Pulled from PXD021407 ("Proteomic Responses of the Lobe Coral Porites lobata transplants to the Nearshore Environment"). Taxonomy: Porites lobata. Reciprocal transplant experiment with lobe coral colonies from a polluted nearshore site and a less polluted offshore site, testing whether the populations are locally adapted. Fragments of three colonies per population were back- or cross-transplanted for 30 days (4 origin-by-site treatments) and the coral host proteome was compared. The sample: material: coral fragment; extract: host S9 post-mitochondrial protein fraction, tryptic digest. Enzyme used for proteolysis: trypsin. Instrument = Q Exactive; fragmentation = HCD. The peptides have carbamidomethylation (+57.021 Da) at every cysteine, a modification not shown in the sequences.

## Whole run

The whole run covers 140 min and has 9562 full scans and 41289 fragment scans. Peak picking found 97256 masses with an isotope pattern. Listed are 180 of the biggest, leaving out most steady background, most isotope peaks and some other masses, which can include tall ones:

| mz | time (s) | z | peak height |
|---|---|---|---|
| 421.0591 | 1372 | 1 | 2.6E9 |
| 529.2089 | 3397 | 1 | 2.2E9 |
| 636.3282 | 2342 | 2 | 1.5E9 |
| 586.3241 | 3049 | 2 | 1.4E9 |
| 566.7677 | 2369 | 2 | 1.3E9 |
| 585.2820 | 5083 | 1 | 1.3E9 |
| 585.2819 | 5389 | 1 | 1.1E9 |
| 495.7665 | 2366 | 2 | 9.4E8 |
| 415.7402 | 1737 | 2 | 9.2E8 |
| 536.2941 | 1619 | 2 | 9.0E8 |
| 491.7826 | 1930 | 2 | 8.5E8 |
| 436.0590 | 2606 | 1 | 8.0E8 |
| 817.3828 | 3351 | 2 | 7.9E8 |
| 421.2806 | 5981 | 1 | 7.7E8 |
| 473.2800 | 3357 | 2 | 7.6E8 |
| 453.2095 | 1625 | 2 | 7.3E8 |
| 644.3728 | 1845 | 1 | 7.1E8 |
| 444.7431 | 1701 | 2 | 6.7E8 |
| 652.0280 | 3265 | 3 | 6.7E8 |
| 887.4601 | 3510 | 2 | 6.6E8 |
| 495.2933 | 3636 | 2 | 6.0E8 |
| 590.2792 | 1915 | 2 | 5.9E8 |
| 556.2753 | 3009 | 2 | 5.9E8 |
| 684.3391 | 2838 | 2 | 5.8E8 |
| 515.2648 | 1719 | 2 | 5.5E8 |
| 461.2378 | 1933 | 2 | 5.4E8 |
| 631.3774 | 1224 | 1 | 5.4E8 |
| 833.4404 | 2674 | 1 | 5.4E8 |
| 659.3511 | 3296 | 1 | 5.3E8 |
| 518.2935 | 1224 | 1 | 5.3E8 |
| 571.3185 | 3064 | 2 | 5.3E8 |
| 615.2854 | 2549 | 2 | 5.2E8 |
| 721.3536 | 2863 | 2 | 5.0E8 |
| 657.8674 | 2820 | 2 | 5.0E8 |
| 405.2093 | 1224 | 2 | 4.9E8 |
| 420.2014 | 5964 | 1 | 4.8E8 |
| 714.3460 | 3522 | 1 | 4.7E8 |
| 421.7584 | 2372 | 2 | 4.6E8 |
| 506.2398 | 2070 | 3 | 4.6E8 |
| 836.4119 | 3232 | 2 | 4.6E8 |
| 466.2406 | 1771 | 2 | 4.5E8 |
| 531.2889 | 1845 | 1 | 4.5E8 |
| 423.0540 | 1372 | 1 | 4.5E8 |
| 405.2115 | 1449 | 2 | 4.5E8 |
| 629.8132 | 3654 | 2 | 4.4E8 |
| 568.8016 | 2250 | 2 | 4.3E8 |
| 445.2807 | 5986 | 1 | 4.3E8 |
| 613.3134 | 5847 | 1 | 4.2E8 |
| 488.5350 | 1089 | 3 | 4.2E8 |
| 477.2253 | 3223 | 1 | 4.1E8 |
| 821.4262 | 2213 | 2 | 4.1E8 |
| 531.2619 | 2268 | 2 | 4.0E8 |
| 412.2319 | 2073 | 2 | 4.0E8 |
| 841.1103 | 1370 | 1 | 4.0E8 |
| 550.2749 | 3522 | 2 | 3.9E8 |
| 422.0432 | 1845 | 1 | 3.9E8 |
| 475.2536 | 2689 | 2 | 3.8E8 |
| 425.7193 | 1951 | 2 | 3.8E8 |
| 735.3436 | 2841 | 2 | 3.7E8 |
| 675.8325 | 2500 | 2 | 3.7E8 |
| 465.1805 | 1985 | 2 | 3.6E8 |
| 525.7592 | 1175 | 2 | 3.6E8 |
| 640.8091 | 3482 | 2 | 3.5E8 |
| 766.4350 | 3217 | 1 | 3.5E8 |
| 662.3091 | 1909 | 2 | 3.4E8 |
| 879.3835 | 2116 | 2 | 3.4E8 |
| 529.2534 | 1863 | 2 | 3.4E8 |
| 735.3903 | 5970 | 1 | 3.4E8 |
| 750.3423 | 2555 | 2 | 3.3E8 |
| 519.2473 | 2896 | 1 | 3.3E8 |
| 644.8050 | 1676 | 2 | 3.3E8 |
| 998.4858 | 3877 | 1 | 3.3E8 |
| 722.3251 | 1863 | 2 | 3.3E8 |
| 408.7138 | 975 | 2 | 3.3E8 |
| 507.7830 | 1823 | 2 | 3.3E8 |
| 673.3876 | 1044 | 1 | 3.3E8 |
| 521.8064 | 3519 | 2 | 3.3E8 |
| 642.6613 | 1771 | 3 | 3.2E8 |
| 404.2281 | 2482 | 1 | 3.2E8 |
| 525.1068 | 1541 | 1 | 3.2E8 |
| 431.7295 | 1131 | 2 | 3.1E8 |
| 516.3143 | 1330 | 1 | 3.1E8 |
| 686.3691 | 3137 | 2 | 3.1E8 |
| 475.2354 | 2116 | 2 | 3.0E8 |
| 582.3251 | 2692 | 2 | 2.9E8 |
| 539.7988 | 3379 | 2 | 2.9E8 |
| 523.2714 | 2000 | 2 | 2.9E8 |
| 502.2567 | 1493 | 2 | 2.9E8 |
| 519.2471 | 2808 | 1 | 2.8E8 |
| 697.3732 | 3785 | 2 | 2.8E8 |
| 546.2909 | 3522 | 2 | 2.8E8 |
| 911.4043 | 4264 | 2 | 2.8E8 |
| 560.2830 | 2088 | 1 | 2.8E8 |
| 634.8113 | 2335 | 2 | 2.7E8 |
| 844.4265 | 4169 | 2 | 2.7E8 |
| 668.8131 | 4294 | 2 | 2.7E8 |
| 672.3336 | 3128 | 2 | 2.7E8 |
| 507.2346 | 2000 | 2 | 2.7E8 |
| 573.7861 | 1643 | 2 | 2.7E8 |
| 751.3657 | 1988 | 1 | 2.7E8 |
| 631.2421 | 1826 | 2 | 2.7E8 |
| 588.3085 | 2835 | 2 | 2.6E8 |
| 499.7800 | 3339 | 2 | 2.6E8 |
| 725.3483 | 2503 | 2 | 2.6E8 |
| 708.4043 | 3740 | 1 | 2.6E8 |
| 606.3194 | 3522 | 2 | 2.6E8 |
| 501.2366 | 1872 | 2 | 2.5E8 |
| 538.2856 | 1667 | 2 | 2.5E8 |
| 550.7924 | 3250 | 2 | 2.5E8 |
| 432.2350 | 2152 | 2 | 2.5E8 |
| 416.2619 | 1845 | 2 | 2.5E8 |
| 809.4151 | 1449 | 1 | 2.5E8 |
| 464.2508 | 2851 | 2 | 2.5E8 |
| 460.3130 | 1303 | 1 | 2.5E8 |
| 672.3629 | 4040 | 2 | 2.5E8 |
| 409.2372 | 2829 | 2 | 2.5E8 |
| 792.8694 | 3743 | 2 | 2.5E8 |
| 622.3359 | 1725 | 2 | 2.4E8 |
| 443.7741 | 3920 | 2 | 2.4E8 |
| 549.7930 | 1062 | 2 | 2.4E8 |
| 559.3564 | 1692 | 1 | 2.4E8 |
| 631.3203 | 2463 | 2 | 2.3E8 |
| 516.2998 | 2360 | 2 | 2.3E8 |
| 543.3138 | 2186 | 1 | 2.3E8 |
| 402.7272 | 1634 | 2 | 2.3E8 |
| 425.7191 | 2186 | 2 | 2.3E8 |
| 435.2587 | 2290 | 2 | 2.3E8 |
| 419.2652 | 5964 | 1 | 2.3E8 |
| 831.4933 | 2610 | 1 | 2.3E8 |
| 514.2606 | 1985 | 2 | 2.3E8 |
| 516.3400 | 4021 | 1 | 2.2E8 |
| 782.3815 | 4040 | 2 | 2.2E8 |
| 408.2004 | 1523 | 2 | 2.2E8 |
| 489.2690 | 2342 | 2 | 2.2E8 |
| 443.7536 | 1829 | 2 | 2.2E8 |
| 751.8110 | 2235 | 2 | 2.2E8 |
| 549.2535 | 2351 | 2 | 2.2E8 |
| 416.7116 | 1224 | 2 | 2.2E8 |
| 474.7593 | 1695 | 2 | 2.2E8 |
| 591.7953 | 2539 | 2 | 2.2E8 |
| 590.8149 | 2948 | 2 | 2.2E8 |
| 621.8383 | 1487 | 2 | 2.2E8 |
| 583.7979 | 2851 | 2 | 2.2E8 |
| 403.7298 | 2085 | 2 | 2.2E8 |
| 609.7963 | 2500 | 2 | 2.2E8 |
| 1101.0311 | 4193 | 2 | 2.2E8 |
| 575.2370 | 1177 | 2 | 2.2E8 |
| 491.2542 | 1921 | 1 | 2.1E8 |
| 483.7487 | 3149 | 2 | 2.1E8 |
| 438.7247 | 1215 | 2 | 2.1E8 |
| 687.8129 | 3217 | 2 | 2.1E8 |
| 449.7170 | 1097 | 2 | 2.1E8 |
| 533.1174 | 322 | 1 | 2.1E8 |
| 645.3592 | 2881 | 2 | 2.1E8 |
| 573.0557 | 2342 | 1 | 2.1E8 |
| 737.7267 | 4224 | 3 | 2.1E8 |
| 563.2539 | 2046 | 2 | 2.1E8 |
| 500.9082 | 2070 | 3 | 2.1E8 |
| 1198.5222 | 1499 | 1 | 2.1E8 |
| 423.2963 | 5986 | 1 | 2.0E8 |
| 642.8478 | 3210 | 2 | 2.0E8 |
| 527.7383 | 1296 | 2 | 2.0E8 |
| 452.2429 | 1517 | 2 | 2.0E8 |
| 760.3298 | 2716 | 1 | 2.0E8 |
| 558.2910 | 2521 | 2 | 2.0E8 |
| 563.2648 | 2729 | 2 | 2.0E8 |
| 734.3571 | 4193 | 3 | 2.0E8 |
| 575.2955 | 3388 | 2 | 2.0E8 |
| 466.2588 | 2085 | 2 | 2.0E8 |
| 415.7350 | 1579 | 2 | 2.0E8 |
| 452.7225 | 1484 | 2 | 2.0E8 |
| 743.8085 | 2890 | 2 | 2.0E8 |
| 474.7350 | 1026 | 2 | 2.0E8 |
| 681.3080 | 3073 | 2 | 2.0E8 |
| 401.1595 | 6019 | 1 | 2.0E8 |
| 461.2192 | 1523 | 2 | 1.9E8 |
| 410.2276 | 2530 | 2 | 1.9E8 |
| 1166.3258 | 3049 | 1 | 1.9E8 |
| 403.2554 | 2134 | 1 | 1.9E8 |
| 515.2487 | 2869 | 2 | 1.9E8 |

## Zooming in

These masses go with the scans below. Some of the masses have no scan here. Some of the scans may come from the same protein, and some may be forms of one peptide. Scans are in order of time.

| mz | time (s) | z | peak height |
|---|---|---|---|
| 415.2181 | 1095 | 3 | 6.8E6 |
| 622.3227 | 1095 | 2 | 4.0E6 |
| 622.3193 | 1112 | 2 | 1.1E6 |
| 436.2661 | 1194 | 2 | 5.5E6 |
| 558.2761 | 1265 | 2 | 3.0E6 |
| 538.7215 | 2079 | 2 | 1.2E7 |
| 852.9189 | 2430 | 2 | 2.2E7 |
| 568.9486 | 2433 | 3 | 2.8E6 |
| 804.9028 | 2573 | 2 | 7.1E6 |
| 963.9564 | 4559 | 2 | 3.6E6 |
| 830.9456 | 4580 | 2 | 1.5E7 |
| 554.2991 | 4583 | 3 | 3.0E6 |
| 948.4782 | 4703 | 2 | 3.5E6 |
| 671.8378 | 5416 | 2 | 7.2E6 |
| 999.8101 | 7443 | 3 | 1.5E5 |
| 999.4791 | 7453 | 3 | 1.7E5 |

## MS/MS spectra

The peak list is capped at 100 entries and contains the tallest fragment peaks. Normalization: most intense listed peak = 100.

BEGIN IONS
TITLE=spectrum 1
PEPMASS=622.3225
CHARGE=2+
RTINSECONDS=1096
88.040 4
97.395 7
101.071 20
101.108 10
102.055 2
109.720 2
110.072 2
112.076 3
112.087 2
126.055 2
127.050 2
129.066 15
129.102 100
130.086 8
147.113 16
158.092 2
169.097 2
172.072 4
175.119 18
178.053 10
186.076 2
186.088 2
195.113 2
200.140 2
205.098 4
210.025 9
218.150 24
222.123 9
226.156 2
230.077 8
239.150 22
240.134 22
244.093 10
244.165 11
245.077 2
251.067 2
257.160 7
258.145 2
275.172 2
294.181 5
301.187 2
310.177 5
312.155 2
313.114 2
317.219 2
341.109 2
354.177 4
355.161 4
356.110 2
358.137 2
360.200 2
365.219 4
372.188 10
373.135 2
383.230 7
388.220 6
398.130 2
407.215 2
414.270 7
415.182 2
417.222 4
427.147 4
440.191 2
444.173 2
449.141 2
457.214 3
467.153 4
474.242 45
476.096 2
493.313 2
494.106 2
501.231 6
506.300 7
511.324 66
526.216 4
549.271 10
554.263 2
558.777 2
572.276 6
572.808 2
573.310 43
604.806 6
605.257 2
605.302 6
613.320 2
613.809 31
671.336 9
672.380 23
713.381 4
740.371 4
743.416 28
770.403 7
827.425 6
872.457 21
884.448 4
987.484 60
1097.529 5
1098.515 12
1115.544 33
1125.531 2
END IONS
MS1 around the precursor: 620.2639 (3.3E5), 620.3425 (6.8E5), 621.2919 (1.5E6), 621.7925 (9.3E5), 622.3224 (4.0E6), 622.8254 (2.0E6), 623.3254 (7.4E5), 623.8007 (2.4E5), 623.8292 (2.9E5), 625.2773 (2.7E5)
Best candidate: KQDEAVVGGGQR
Assignment confidence: 99%
Source protein: Propionyl-CoA carboxylase beta chain, mitochondrial (PLOB_00014816, A0ABN8NF86)
Explained peaks: Imm-D at 88.040 | Imm-Q at 101.071 | a1 at 101.108 | Imm-E at 102.055 | Imm-R-NH3 at 112.087 | y1-NH3 at 158.092 | int(GGG) at 172.072 | y1 at 175.119 | int(GQ) at 186.088 | b2-H2O at 239.150 | b2-NH3 at 240.134 | int(DE) at 245.077 | b2 at 257.160 | b3-H2O at 354.177 | b3-NH3 at 355.161 | y3 at 360.200 | b3 at 372.188 | int(QDE) at 373.135 | int(DEAV) at 415.182 | y4 at 417.222 | int(QDEA) at 444.173 | y5-NH3 at 457.214 | y5 at 474.242 | b4 at 501.231 | y11-H2O^2+ at 549.271 | b5-H2O at 554.263 | y6 at 573.310 | prec-H2O^2+ at 613.320 | prec-NH3^2+ at 613.809 | b6 at 671.336 | y7 at 672.380 | y8 at 743.416 | b7 at 770.403 | b8 at 827.425 | y9 at 872.457 | b9 at 884.448 | y10 at 987.484 | y11-H2O at 1097.529 | y11-NH3 at 1098.515 | y11 at 1115.544
Likely co-fragmented peptide: GADNGNSDPPVAK (2+, m/z 621.29): b2 at 129.066 | y1 at 147.113 | y2 at 218.150 | b3 at 244.093 | y3 at 317.219 | b4 at 358.137 | y4 at 414.270 | y5 at 511.324 | y7 at 713.381

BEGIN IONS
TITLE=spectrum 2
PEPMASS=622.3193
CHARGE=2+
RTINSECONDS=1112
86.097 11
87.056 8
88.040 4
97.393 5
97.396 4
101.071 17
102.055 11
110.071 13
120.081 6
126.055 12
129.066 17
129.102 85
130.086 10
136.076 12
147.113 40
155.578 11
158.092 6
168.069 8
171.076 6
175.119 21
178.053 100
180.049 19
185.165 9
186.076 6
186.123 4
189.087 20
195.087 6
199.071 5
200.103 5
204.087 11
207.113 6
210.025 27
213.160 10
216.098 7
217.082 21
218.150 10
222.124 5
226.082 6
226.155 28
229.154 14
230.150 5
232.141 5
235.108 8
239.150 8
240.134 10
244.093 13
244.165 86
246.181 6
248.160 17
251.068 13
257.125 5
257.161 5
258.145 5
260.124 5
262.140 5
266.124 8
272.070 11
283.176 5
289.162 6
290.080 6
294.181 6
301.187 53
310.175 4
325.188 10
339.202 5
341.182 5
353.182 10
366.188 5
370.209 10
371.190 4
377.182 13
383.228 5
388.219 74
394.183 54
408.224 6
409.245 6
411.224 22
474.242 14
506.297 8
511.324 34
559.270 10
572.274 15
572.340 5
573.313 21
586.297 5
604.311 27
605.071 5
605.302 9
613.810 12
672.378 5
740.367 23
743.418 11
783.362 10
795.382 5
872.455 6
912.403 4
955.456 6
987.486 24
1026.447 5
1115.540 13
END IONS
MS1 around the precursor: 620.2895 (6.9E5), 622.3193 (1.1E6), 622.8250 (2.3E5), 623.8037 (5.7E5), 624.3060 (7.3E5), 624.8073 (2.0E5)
The same precursor as scan 1 and at about the same time. Recurring here: that scan's y1, y5, y6, y7, y8, y9, y10 and y11.
Best candidate: KQDEAVVGGGQR
Assignment confidence: 90%
Source protein: Propionyl-CoA carboxylase beta chain, mitochondrial (PLOB_00014816, A0ABN8NF86)
Explained peaks: Imm-D at 88.040 | Imm-Q at 101.071 | Imm-E at 102.055 | y1-NH3 at 158.092 | y1 at 175.119 | b2-H2O at 239.150 | b2-NH3 at 240.134 | b2 at 257.161 | y5 at 474.242 | b5 at 572.274 | y6 at 573.313 | prec-NH3^2+ at 613.810 | y7 at 672.378 | y8 at 743.418 | y9 at 872.455 | y10 at 987.486 | y11 at 1115.540

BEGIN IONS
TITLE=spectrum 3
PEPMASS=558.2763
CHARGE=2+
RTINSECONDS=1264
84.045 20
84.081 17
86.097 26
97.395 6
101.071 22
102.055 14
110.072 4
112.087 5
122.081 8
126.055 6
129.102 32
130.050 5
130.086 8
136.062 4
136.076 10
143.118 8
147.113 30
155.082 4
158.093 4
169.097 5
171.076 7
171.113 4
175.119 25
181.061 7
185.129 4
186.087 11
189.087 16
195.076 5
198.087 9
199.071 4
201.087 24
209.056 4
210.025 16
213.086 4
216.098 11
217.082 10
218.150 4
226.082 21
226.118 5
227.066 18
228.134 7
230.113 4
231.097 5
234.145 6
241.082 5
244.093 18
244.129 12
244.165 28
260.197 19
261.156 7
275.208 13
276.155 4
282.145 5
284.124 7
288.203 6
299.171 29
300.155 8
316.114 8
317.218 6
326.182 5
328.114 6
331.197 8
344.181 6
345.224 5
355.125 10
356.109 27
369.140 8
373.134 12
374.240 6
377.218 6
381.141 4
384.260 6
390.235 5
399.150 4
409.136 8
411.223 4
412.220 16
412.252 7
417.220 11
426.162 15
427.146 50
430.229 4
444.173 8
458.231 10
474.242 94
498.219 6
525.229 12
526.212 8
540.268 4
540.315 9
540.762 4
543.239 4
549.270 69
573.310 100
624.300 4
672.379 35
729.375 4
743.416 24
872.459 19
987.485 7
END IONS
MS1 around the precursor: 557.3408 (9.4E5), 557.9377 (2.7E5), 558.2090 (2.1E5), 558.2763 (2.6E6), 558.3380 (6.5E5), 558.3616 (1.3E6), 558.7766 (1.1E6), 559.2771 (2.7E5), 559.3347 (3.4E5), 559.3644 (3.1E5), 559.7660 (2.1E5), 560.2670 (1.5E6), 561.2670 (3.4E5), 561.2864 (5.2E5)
Compared with scan 2, the neutral mass is about 128.09 Da lighter. Recurring here: that scan's y1, y5, y6, y7, y8, y9 and y10.
Best candidate: QDEAVVGGGQR
Assignment confidence: 99%
Source protein: Propionyl-CoA carboxylase beta chain, mitochondrial (PLOB_00014816, A0ABN8NF86)
Explained peaks: Imm-E-H2O at 84.045 | a1 at 101.071 | Imm-E at 102.055 | Imm-R-NH3 at 112.087 | int(AV-CO) at 143.118 | y1-NH3 at 158.093 | int(AV) at 171.113 | y1 at 175.119 | int(GQ) at 186.087 | int(EA) at 201.087 | a2 at 216.098 | b2-H2O at 226.082 | b2-NH3 at 227.066 | b2 at 244.093 | int(EAV-H2O) at 282.145 | int(EAV) at 300.155 | int(DEA) at 316.114 | b3-H2O at 355.125 | b3-NH3 at 356.109 | b3 at 373.134 | y4 at 417.220 | b4-H2O at 426.162 | b4-NH3 at 427.146 | b4 at 444.173 | y5 at 474.242 | b5-H2O at 525.229 | b5-NH3 at 526.212 | b5 at 543.239 | prec-H2O^2+ at 549.270 | y6 at 573.310 | b6-H2O at 624.300 | y7 at 672.379 | y8 at 743.416 | y9 at 872.459 | y10 at 987.485

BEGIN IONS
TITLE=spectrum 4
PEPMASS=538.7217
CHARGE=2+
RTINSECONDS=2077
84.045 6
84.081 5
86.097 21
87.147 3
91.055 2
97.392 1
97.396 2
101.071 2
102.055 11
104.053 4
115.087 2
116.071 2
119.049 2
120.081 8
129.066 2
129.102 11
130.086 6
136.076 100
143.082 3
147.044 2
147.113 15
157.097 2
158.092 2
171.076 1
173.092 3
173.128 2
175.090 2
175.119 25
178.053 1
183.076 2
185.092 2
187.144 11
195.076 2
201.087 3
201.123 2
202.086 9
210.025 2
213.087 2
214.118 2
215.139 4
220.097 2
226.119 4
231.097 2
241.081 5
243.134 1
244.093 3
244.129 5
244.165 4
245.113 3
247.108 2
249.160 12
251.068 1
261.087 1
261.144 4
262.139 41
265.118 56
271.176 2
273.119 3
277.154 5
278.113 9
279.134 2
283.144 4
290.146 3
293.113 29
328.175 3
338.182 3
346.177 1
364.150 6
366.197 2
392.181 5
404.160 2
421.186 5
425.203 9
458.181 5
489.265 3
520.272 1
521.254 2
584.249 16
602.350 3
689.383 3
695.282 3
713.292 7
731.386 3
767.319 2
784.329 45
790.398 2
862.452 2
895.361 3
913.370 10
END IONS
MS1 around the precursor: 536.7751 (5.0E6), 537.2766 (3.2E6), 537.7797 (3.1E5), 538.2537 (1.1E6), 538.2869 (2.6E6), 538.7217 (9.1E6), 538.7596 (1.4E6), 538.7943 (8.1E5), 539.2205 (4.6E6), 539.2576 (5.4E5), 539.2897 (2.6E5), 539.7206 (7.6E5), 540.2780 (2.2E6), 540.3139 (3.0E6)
Best candidate: YEAEYMDR
Assignment confidence: 99%
Source protein: Propionyl-CoA carboxylase beta chain, mitochondrial (PLOB_00014816, A0ABN8NF86)
Explained peaks: Imm-E-H2O at 84.045 | Imm-E at 102.055 | Imm-M at 104.053 | Imm-Y at 136.076 | y1-NH3 at 158.092 | int(EA-CO) at 173.092 | y1 at 175.119 | int(EA-H2O) at 183.076 | int(EA) at 201.087 | a2 at 265.118 | y2-NH3 at 273.119 | y2 at 290.146 | b2 at 293.113 | b3 at 364.150 | y3-NH3 at 404.160 | y3 at 421.186 | y4 at 584.249 | y5-H2O at 695.282 | y5 at 713.292 | y6 at 784.329 | y7-H2O at 895.361 | y7 at 913.370

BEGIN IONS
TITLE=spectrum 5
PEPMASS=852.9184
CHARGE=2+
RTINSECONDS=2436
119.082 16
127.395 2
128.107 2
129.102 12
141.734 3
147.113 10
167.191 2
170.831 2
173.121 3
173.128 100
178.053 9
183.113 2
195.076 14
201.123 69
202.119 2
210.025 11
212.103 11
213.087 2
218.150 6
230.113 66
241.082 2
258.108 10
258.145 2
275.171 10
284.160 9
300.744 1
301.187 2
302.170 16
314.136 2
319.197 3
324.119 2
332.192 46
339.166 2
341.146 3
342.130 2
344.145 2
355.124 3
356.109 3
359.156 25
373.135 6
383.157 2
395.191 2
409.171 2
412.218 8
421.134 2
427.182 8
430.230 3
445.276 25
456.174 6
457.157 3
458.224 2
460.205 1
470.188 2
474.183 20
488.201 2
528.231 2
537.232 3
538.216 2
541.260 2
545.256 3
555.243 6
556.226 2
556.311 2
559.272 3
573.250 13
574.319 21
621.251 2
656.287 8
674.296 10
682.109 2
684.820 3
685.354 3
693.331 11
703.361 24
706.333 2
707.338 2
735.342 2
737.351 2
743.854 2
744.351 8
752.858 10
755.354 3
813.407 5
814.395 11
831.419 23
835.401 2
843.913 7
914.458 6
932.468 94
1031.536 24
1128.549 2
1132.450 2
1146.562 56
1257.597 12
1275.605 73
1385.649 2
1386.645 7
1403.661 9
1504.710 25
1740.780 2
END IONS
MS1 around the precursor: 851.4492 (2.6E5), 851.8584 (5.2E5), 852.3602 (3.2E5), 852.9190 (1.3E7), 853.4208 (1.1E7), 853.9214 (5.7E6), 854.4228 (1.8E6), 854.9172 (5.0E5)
Best candidate: TVTQEDVTQEELGGAK
Assignment confidence: 99%
Source protein: Propionyl-CoA carboxylase beta chain, mitochondrial (PLOB_00014816, A0ABN8NF86)
Explained peaks: y1-H2O at 129.102 | y1 at 147.113 | a2 at 173.128 | b2-H2O at 183.113 | b2 at 201.123 | int(TQ-CO) at 202.119 | int(TQ-H2O) at 212.103 | y2 at 218.150 | int(TQ) at 230.113 | int(QE) at 258.108 | y3-NH3 at 258.145 | y3 at 275.171 | b3-H2O at 284.160 | b3 at 302.170 | y4 at 332.192 | int(TQE-H2O) at 341.146 | int(EDV) at 344.145 | int(QED-H2O) at 355.124 | int(TQE) at 359.156 | int(QED) at 373.135 | b4-H2O at 412.218 | b4 at 430.230 | y5 at 445.276 | y9-NH3^2+ at 458.224 | int(TQED) at 474.183 | int(TQEE) at 488.201 | b5-H2O at 541.260 | y6-H2O at 556.311 | b5 at 559.272 | y6 at 574.319 | b6-H2O at 656.287 | b6 at 674.296 | y7-H2O at 685.354 | y13-H2O^2+ at 693.331 | y7 at 703.361 | y14-H2O^2+ at 743.854 | y14-NH3^2+ at 744.351 | y14^2+ at 752.858 | b7-H2O at 755.354 | y8-H2O at 813.407 | y8-NH3 at 814.395 | y8 at 831.419 | prec-H2O^2+ at 843.913 | y9-H2O at 914.458 | y9 at 932.468 | y10 at 1031.536 | y11-H2O at 1128.549 | y11 at 1146.562 | y12-H2O at 1257.597 | y12 at 1275.605 | y13-H2O at 1385.649 | y13-NH3 at 1386.645 | y13 at 1403.661 | y14 at 1504.710

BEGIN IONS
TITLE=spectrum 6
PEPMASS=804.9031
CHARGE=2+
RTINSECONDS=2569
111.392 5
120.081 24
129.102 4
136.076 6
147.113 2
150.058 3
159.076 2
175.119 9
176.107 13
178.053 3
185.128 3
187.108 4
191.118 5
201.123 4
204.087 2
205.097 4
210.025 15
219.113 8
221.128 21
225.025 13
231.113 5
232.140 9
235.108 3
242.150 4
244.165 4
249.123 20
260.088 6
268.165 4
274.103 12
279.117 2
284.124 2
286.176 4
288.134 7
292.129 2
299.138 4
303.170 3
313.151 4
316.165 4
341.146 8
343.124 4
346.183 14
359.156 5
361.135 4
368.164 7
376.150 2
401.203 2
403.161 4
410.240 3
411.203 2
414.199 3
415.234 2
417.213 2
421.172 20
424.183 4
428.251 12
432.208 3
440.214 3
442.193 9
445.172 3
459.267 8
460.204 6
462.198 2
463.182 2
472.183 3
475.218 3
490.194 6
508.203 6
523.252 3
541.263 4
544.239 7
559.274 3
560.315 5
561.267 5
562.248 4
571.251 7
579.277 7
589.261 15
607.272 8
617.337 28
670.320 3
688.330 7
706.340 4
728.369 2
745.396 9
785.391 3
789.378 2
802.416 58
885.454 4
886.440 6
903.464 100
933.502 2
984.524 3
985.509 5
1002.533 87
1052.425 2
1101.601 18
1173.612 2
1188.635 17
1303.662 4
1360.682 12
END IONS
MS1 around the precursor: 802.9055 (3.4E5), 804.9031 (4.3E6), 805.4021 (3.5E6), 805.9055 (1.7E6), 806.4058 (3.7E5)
Best candidate: FTGDSVVTGQGTINGR
Assignment confidence: 99%
Source protein: Propionyl-CoA carboxylase beta chain, mitochondrial (PLOB_00014816, A0ABN8NF86)
Explained peaks: Imm-F at 120.081 | int(TG) at 159.076 | y1 at 175.119 | int(SV) at 187.108 | int(VT) at 201.123 | a2 at 221.128 | b2-H2O at 231.113 | y2 at 232.140 | b2 at 249.123 | int(GDS) at 260.088 | int(SVV-H2O) at 268.165 | int(TGD) at 274.103 | int(SVV) at 286.176 | b3-H2O at 288.134 | y3 at 346.183 | int(GDSV) at 359.156 | int(TGDS) at 361.135 | int(DSVV) at 401.203 | b4-H2O at 403.161 | b4 at 421.172 | y4 at 459.267 | b5-H2O at 490.194 | b5 at 508.203 | y5 at 560.315 | a6 at 579.277 | b6-H2O at 589.261 | b6 at 607.272 | y6 at 617.337 | b7-H2O at 688.330 | b7 at 706.340 | y7-NH3 at 728.369 | y7 at 745.396 | y8-NH3 at 785.391 | b8-H2O at 789.378 | y8 at 802.416 | y9-H2O at 885.454 | y9-NH3 at 886.440 | y9 at 903.464 | y10-H2O at 984.524 | y10-NH3 at 985.509 | y10 at 1002.533 | y11 at 1101.601 | y12 at 1188.635 | y13 at 1303.662 | y14 at 1360.682

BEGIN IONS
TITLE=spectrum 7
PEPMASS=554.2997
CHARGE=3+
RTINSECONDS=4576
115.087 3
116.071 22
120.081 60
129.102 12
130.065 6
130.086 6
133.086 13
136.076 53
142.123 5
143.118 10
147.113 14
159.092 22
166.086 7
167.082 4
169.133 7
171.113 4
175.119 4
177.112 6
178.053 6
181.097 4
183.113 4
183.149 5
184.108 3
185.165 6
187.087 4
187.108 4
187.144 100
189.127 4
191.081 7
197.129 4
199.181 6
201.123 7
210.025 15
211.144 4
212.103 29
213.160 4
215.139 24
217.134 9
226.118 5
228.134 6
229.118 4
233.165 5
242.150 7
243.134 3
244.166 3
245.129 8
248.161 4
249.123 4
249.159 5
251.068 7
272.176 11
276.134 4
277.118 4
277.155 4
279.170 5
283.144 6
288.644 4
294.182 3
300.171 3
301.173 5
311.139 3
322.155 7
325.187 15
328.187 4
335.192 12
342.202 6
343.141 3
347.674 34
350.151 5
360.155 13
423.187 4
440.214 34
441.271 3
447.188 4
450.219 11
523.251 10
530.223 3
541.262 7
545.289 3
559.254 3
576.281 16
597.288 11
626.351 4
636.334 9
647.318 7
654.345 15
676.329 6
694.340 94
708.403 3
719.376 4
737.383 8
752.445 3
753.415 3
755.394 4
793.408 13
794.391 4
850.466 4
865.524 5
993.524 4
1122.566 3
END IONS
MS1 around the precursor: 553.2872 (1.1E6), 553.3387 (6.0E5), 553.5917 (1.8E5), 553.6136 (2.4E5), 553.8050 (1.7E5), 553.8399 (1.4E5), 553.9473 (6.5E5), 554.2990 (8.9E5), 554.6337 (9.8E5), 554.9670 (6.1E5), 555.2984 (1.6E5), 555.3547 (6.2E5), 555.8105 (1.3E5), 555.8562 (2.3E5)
Best candidate: TIPNLDTLVPFDSTK
Assignment confidence: 99%
Source protein: Propionyl-CoA carboxylase beta chain, mitochondrial (PLOB_00014816, A0ABN8NF86)
Explained peaks: y2-NH3^2+ at 116.071 | Imm-F at 120.081 | y1-H2O at 129.102 | y1-NH3 at 130.086 | y1 at 147.113 | int(IP-CO) at 183.149 | int(PN-CO) at 184.108 | int(LV-CO) at 185.165 | a2 at 187.144 | b2-H2O at 197.129 | int(LD-CO) at 201.123 | int(IP) at 211.144 | int(PN) at 212.103 | int(LV) at 213.160 | b2 at 215.139 | int(PF-CO) at 217.134 | int(NL) at 228.134 | int(LD) at 229.118 | int(PF) at 245.129 | y2 at 248.161 | b3-H2O at 294.182 | int(IPN) at 325.187 | y3 at 335.192 | y6^2+ at 347.674 | int(PFD) at 360.155 | int(PNLD) at 440.214 | int(PFDS) at 447.188 | y4 at 450.219 | int(PNLDT) at 541.262 | y5 at 597.288 | a6 at 626.351 | b6-H2O at 636.334 | b6 at 654.345 | y6-H2O at 676.329 | y6 at 694.340 | b7-H2O at 737.383 | b7 at 755.394 | y7 at 793.408 | b8-H2O at 850.466 | y10 at 1122.566

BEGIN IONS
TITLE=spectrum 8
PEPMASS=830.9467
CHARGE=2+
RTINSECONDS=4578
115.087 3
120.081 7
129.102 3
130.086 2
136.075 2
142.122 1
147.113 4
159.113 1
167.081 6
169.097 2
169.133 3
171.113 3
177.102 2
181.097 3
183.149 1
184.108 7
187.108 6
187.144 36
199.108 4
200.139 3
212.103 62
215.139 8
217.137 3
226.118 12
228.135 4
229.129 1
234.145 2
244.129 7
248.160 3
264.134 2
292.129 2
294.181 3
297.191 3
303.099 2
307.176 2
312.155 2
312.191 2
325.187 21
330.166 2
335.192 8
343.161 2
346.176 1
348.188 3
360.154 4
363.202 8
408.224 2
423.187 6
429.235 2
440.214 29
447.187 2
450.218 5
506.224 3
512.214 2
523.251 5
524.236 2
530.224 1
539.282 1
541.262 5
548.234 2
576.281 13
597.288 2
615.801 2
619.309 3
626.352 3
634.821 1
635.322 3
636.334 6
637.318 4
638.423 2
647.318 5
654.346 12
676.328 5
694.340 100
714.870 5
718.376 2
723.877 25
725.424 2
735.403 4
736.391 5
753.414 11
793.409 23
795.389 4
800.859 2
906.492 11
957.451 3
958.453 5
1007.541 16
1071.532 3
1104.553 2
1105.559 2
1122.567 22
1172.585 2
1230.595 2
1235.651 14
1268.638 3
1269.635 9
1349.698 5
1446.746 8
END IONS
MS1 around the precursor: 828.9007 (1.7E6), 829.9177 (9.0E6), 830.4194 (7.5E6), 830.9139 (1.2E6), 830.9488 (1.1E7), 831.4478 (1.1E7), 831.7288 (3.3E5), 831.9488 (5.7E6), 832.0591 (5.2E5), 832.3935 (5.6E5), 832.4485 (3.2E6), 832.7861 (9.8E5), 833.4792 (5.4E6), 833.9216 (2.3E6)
Same neutral mass as scan 7, at another charge and at about the same time. Shared peaks include scan 7's y1, y2, y3, y4, y5, y6, y7 and y10.
Best candidate: TIPNLDTLVPFDSTK
Assignment confidence: 99%
Source protein: Propionyl-CoA carboxylase beta chain, mitochondrial (PLOB_00014816, A0ABN8NF86)
Explained peaks: Imm-F at 120.081 | y1-H2O at 129.102 | y1-NH3 at 130.086 | y1 at 147.113 | int(PN-CO) at 184.108 | a2 at 187.144 | int(NL-CO) at 200.139 | int(PN) at 212.103 | b2 at 215.139 | int(NL) at 228.135 | y2 at 248.160 | b3-H2O at 294.181 | int(LDT-H2O) at 312.155 | b3 at 312.191 | int(IPN) at 325.187 | int(LDT) at 330.166 | y3 at 335.192 | int(NLD) at 343.161 | int(PFD) at 360.154 | b4-H2O at 408.224 | int(DTLV) at 429.235 | int(PNLD) at 440.214 | int(PFDS) at 447.187 | y4 at 450.218 | int(PNLDT) at 541.262 | int(PFDST) at 548.234 | y5 at 597.288 | a6 at 626.352 | b6-H2O at 636.334 | b6-NH3 at 637.318 | b6 at 654.346 | y6-H2O at 676.328 | y6 at 694.340 | y13-H2O^2+ at 714.870 | y13^2+ at 723.877 | y7 at 793.409 | y8 at 906.492 | y9 at 1007.541 | y10-H2O at 1104.553 | y10-H2O isotope at 1105.559 | y10 at 1122.567 | y11 at 1235.651 | y12 at 1349.698 | y13 at 1446.746

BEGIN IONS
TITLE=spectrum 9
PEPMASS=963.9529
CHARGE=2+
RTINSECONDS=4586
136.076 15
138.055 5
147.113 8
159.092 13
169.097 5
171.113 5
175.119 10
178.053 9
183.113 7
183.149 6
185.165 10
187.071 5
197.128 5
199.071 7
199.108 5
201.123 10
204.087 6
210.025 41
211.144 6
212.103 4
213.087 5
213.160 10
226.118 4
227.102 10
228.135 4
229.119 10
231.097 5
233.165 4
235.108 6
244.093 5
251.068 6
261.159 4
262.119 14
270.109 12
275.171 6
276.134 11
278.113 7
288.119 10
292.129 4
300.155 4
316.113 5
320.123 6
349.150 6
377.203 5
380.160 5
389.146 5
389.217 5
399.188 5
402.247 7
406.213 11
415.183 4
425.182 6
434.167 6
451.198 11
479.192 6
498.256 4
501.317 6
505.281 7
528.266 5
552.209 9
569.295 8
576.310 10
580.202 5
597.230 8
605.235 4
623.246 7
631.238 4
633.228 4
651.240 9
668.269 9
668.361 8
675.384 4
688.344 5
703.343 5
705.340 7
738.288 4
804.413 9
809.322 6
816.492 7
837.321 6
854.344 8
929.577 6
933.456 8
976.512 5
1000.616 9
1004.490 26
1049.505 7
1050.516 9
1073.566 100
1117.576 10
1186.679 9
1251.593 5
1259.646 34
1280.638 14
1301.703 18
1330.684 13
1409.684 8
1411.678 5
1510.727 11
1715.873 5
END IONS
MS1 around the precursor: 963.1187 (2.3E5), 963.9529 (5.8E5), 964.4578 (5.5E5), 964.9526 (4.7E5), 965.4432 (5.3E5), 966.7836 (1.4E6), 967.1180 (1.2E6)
Best candidate: GDFNYAWPTAEVAVMGAK
Assignment confidence: 99%
Source protein: Propionyl-CoA carboxylase beta chain, mitochondrial (PLOB_00014816, A0ABN8NF86)
Explained peaks: Imm-Y at 136.076 | y1 at 147.113 | Imm-W at 159.092 | y2-NH3 at 201.123 | y3 at 275.171 | a3 at 292.129 | int(AEV) at 300.155 | b3 at 320.123 | int(NYA) at 349.150 | int(PTAE) at 399.188 | y4 at 406.213 | int(FNY) at 425.182 | b4 at 434.167 | int(PTAEV) at 498.256 | y5 at 505.281 | int(PTAEVA) at 569.295 | y6 at 576.310 | b5-NH3 at 580.202 | b5 at 597.230 | b6-NH3 at 651.240 | b6 at 668.269 | y7 at 675.384 | b7-NH3 at 837.321 | b7 at 854.344 | y10 at 976.512 | y11 at 1073.566 | y12 at 1259.646 | y13 at 1330.684

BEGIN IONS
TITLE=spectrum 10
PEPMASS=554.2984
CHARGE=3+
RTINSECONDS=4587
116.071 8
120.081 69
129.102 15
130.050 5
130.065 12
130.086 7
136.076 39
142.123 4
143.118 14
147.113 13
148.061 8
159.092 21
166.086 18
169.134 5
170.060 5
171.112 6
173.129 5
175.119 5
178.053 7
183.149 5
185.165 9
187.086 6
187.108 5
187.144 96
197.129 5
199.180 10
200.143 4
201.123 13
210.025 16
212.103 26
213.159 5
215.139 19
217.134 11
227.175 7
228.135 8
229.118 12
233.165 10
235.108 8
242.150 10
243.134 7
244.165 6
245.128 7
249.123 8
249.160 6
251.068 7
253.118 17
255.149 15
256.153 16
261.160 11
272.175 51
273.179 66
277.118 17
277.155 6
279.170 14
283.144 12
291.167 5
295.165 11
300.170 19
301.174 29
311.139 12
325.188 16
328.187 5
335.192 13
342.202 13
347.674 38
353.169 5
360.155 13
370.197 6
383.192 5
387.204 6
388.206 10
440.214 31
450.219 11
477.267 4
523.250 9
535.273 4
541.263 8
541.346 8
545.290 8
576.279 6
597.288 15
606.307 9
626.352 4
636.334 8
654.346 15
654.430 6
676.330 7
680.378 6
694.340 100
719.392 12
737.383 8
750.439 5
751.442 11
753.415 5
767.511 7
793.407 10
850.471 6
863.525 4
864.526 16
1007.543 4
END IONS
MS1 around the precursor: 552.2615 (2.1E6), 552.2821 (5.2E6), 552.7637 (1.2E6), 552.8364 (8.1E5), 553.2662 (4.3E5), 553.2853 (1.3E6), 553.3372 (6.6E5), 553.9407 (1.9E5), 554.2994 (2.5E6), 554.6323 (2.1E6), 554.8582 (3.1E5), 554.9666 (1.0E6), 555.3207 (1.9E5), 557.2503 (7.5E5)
The same precursor as scan 7 and at about the same time. Shared peaks include that scan's b6, y1, y3, y4, y5, y6, y6^2+ and y7.
Best candidate: TIPNLDTLVPFDSTK
Assignment confidence: 98%
Source protein: Propionyl-CoA carboxylase beta chain, mitochondrial (PLOB_00014816, A0ABN8NF86)
Explained peaks: y2-NH3^2+ at 116.071 | Imm-F at 120.081 | y1-H2O at 129.102 | y1-NH3 at 130.086 | y1 at 147.113 | a2 at 187.144 | b2-H2O at 197.129 | b2 at 215.139 | int(IPN) at 325.188 | y3 at 335.192 | y6^2+ at 347.674 | int(PFD) at 360.155 | y7-H2O^2+ at 388.206 | int(PNLD) at 440.214 | y4 at 450.219 | int(PNLDT) at 541.263 | y5 at 597.288 | a6 at 626.352 | b6-H2O at 636.334 | b6 at 654.346 | y6-H2O at 676.330 | y6 at 694.340 | b7-H2O at 737.383 | y7 at 793.407 | b8-H2O at 850.471 | y9 at 1007.543

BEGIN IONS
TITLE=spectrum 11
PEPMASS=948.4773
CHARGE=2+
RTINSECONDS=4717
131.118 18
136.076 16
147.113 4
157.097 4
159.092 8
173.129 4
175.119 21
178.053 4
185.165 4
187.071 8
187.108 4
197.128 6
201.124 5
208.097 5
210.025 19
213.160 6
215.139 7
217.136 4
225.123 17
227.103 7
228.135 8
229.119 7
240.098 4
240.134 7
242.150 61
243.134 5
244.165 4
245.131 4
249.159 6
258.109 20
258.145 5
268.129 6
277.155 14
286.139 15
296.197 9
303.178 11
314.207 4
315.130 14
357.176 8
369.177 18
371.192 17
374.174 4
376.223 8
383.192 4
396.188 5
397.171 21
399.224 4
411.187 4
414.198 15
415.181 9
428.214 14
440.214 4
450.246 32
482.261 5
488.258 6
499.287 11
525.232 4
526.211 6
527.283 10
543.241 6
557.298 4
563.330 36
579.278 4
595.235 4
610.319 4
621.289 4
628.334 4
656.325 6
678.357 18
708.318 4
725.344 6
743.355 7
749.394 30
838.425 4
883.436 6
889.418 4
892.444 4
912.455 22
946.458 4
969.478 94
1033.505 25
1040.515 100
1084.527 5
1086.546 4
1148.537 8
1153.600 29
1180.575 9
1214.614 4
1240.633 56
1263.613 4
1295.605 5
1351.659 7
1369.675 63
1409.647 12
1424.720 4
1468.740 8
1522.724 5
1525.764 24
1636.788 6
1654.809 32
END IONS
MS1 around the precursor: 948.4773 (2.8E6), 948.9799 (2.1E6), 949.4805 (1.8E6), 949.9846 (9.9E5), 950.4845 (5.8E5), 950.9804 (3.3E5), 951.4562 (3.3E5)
Best candidate: IQEGVESLAGYADIFQR
Assignment confidence: 99%
Source protein: Propionyl-CoA carboxylase beta chain, mitochondrial (PLOB_00014816, A0ABN8NF86)
Explained peaks: Imm-Y at 136.076 | int(GV) at 157.097 | int(SL-CO) at 173.129 | y1 at 175.119 | int(EG) at 187.071 | int(SL) at 201.124 | b2-NH3 at 225.123 | int(VE) at 229.119 | int(QE-H2O) at 240.098 | b2 at 242.150 | int(QE) at 258.109 | int(EGV-H2O) at 268.129 | int(EGV) at 286.139 | y2 at 303.178 | int(QEG) at 315.130 | b3 at 371.192 | b4-NH3 at 411.187 | int(QEGV) at 414.198 | int(EGVE) at 415.181 | b4 at 428.214 | y3 at 450.246 | a5 at 499.287 | b5 at 527.283 | y4 at 563.330 | a6 at 628.334 | b6 at 656.325 | y5 at 678.357 | b7-H2O at 725.344 | b7 at 743.355 | y6 at 749.394 | b8-H2O at 838.425 | y7 at 912.455 | y8 at 969.478 | y9 at 1040.515 | y10 at 1153.600 | y11 at 1240.633 | y12-H2O at 1351.659 | y12 at 1369.675 | y13 at 1468.740 | y14 at 1525.764 | y15-H2O at 1636.788 | y15 at 1654.809

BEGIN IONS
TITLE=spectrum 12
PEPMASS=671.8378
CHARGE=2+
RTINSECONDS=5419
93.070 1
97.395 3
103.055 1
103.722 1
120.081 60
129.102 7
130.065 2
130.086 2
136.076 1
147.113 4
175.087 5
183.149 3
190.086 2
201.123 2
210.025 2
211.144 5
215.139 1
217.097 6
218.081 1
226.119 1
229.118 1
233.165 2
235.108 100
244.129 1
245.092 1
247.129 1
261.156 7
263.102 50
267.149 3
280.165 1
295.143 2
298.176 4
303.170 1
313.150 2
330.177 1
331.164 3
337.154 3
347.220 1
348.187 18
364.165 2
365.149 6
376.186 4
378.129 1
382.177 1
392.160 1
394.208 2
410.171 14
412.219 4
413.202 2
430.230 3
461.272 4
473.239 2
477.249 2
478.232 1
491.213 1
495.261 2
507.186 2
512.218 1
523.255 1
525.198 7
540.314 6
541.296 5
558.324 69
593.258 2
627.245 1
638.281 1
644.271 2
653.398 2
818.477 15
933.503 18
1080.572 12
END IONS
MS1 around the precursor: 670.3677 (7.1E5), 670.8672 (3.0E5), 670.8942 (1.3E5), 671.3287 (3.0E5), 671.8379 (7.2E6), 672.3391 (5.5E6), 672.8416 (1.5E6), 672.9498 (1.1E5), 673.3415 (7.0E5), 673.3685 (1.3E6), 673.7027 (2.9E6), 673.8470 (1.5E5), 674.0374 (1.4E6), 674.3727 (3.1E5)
Best candidate: DFFDFLPLSNK
Assignment confidence: 99%
Source protein: Propionyl-CoA carboxylase beta chain, mitochondrial (PLOB_00014816, A0ABN8NF86)
Explained peaks: Imm-F at 120.081 | y1-H2O at 129.102 | y1-NH3 at 130.086 | y1 at 147.113 | int(LP-CO) at 183.149 | int(LS) at 201.123 | int(LP) at 211.144 | a2 at 235.108 | y2-NH3 at 244.129 | b2-H2O at 245.092 | y2 at 261.156 | b2 at 263.102 | int(FF-CO) at 267.149 | int(PLS-H2O) at 280.165 | int(FF) at 295.143 | int(PLS) at 298.176 | y3-H2O at 330.177 | y3-NH3 at 331.164 | y3 at 348.187 | int(DFL) at 376.186 | a3 at 382.177 | b3-H2O at 392.160 | b3 at 410.171 | int(PLSN) at 412.219 | y4 at 461.272 | int(DFLP) at 473.239 | b4-H2O at 507.186 | int(FDFL) at 523.255 | b4 at 525.198 | y5-H2O at 540.314 | y5-NH3 at 541.296 | y5 at 558.324 | y6-H2O at 653.398 | y7 at 818.477 | y8 at 933.503 | y9 at 1080.572

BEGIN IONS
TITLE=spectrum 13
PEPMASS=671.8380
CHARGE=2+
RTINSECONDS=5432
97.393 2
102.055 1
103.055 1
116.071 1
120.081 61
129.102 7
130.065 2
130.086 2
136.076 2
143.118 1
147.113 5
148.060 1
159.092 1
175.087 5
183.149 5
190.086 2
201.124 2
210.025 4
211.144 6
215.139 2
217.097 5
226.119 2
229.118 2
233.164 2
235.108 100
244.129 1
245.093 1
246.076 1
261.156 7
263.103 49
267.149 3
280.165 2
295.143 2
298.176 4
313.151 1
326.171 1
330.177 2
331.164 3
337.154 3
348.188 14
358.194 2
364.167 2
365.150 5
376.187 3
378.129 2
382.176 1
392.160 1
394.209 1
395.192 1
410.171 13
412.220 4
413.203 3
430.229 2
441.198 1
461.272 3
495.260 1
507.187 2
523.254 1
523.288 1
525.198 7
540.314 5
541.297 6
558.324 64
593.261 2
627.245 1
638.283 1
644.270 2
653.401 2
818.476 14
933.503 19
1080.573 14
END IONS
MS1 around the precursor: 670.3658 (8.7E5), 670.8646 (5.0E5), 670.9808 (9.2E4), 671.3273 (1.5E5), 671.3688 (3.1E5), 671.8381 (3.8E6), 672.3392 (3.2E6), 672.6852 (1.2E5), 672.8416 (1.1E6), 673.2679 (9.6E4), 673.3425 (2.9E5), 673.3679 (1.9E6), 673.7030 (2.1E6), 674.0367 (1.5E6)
Same precursor as scan 12 and at about the same time. The peaks in common include scan 12's y1, y2, y3, y4, y5, y7, y8 and y9.
Best candidate: DFFDFLPLSNK
Assignment confidence: 99%
Source protein: Propionyl-CoA carboxylase beta chain, mitochondrial (PLOB_00014816, A0ABN8NF86)
Explained peaks: Imm-F at 120.081 | y1-H2O at 129.102 | y1-NH3 at 130.086 | y1 at 147.113 | int(LP-CO) at 183.149 | int(LS) at 201.124 | int(LP) at 211.144 | a2 at 235.108 | y2-NH3 at 244.129 | b2-H2O at 245.093 | y2 at 261.156 | b2 at 263.103 | int(FF-CO) at 267.149 | int(PLS-H2O) at 280.165 | int(FF) at 295.143 | int(PLS) at 298.176 | y3-H2O at 330.177 | y3-NH3 at 331.164 | y3 at 348.188 | int(DFL) at 376.187 | a3 at 382.176 | b3-H2O at 392.160 | b3 at 410.171 | int(PLSN) at 412.220 | y4 at 461.272 | b4-H2O at 507.187 | int(FDFL) at 523.254 | b4 at 525.198 | y5-H2O at 540.314 | y5-NH3 at 541.297 | y5 at 558.324 | y6-H2O at 653.401 | y7 at 818.476 | y8 at 933.503 | y9 at 1080.573

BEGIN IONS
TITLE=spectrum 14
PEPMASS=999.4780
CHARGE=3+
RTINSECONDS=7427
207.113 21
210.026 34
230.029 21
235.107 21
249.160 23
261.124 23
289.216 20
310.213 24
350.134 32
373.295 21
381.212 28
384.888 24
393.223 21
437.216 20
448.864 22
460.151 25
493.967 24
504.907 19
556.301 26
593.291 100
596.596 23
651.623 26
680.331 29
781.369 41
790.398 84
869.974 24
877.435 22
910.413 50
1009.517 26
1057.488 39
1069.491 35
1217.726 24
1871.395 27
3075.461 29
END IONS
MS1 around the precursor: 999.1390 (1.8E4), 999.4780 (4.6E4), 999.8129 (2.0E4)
Best candidate: AYDILDVIYPIVDDGEFFETSPDYAK with an M+1 precursor
Assignment confidence: 90%
Source protein: Propionyl-CoA carboxylase beta chain, mitochondrial (PLOB_00014816, A0ABN8NF86)
Explained peaks: a2 at 207.113 | b2 at 235.107 | int(YP) at 261.124 | int(PIV) at 310.213 | b3 at 350.134 | y3 at 381.212 | y5 at 593.291 | y7 at 781.369 | b7 at 790.398 | y8 at 910.413 | y9 at 1057.488

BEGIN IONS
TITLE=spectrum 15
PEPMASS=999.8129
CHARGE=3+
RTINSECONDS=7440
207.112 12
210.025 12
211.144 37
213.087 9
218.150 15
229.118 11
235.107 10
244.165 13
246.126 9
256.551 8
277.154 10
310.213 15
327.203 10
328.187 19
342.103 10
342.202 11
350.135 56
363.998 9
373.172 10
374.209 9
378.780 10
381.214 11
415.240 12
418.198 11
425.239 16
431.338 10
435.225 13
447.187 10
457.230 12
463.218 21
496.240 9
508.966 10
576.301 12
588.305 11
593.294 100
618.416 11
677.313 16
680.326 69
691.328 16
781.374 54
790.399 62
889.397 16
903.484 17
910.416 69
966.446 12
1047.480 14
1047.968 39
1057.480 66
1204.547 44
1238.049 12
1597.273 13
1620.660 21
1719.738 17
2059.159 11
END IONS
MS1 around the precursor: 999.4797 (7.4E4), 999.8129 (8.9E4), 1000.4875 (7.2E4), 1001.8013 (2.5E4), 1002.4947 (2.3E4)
Best candidate: AYDILDVIYPIVDDGEFFETSPDYAK with an M+2 precursor
Assignment confidence: 99%
Source protein: Propionyl-CoA carboxylase beta chain, mitochondrial (PLOB_00014816, A0ABN8NF86)
Explained peaks: a2 at 207.112 | int(PI) at 211.144 | int(PD) at 213.087 | y2 at 218.150 | int(DI) at 229.118 | b2 at 235.107 | int(IY) at 277.154 | int(PIV) at 310.213 | int(LDV) at 328.187 | int(DIL) at 342.202 | b3 at 350.135 | int(IYP) at 374.209 | y3 at 381.214 | int(PIVD) at 425.239 | a4 at 435.225 | int(PDYA) at 447.187 | int(DILD) at 457.230 | b4 at 463.218 | y4 at 496.240 | b5 at 576.301 | y5 at 593.294 | y6 at 680.326 | b6 at 691.328 | y7 at 781.374 | b7 at 790.399 | b8 at 903.484 | y8 at 910.416 | y9 at 1057.480 | y10 at 1204.547 | y14 at 1620.660 | y15 at 1719.738

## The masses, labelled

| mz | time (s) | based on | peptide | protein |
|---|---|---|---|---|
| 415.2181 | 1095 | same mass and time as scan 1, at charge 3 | KQDEAVVGGGQR | Propionyl-CoA carboxylase beta chain, mitochondrial (A0ABN8NF86) |
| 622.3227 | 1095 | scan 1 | KQDEAVVGGGQR | Propionyl-CoA carboxylase beta chain, mitochondrial (A0ABN8NF86) |
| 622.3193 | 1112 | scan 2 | KQDEAVVGGGQR | Propionyl-CoA carboxylase beta chain, mitochondrial (A0ABN8NF86) |
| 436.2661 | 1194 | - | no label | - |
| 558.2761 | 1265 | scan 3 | QDEAVVGGGQR | Propionyl-CoA carboxylase beta chain, mitochondrial (A0ABN8NF86) |
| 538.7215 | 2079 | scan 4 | YEAEYMDR | Propionyl-CoA carboxylase beta chain, mitochondrial (A0ABN8NF86) |
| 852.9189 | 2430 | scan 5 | TVTQEDVTQEELGGAK | Propionyl-CoA carboxylase beta chain, mitochondrial (A0ABN8NF86) |
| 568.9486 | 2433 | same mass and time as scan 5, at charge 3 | TVTQEDVTQEELGGAK | Propionyl-CoA carboxylase beta chain, mitochondrial (A0ABN8NF86) |
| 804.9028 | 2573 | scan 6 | FTGDSVVTGQGTINGR | Propionyl-CoA carboxylase beta chain, mitochondrial (A0ABN8NF86) |
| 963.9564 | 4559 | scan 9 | GDFNYAWPTAEVAVMGAK | Propionyl-CoA carboxylase beta chain, mitochondrial (A0ABN8NF86) |
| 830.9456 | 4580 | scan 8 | TIPNLDTLVPFDSTK | Propionyl-CoA carboxylase beta chain, mitochondrial (A0ABN8NF86) |
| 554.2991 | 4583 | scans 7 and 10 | TIPNLDTLVPFDSTK | Propionyl-CoA carboxylase beta chain, mitochondrial (A0ABN8NF86) |
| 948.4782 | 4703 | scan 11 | IQEGVESLAGYADIFQR | Propionyl-CoA carboxylase beta chain, mitochondrial (A0ABN8NF86) |
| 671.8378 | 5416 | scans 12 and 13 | DFFDFLPLSNK | Propionyl-CoA carboxylase beta chain, mitochondrial (A0ABN8NF86) |
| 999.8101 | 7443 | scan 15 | AYDILDVIYPIVDDGEFFETSPDYAK with an M+2 precursor | Propionyl-CoA carboxylase beta chain, mitochondrial (A0ABN8NF86) |
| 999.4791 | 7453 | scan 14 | AYDILDVIYPIVDDGEFFETSPDYAK with an M+1 precursor | Propionyl-CoA carboxylase beta chain, mitochondrial (A0ABN8NF86) |

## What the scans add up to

- Scans 1, 2, 3, 4, 5, 6, 7, 8, 9, 10, 11, 12, 13, 14 and 15: 10 peptides of Propionyl-CoA carboxylase beta chain, mitochondrial (PLOB_00014816, A0ABN8NF86). These scans cover residues 53-64, 111-126, 175-191, 242-257, 282-292, 307-347, 458-475 and 491-498 of its 548 residues.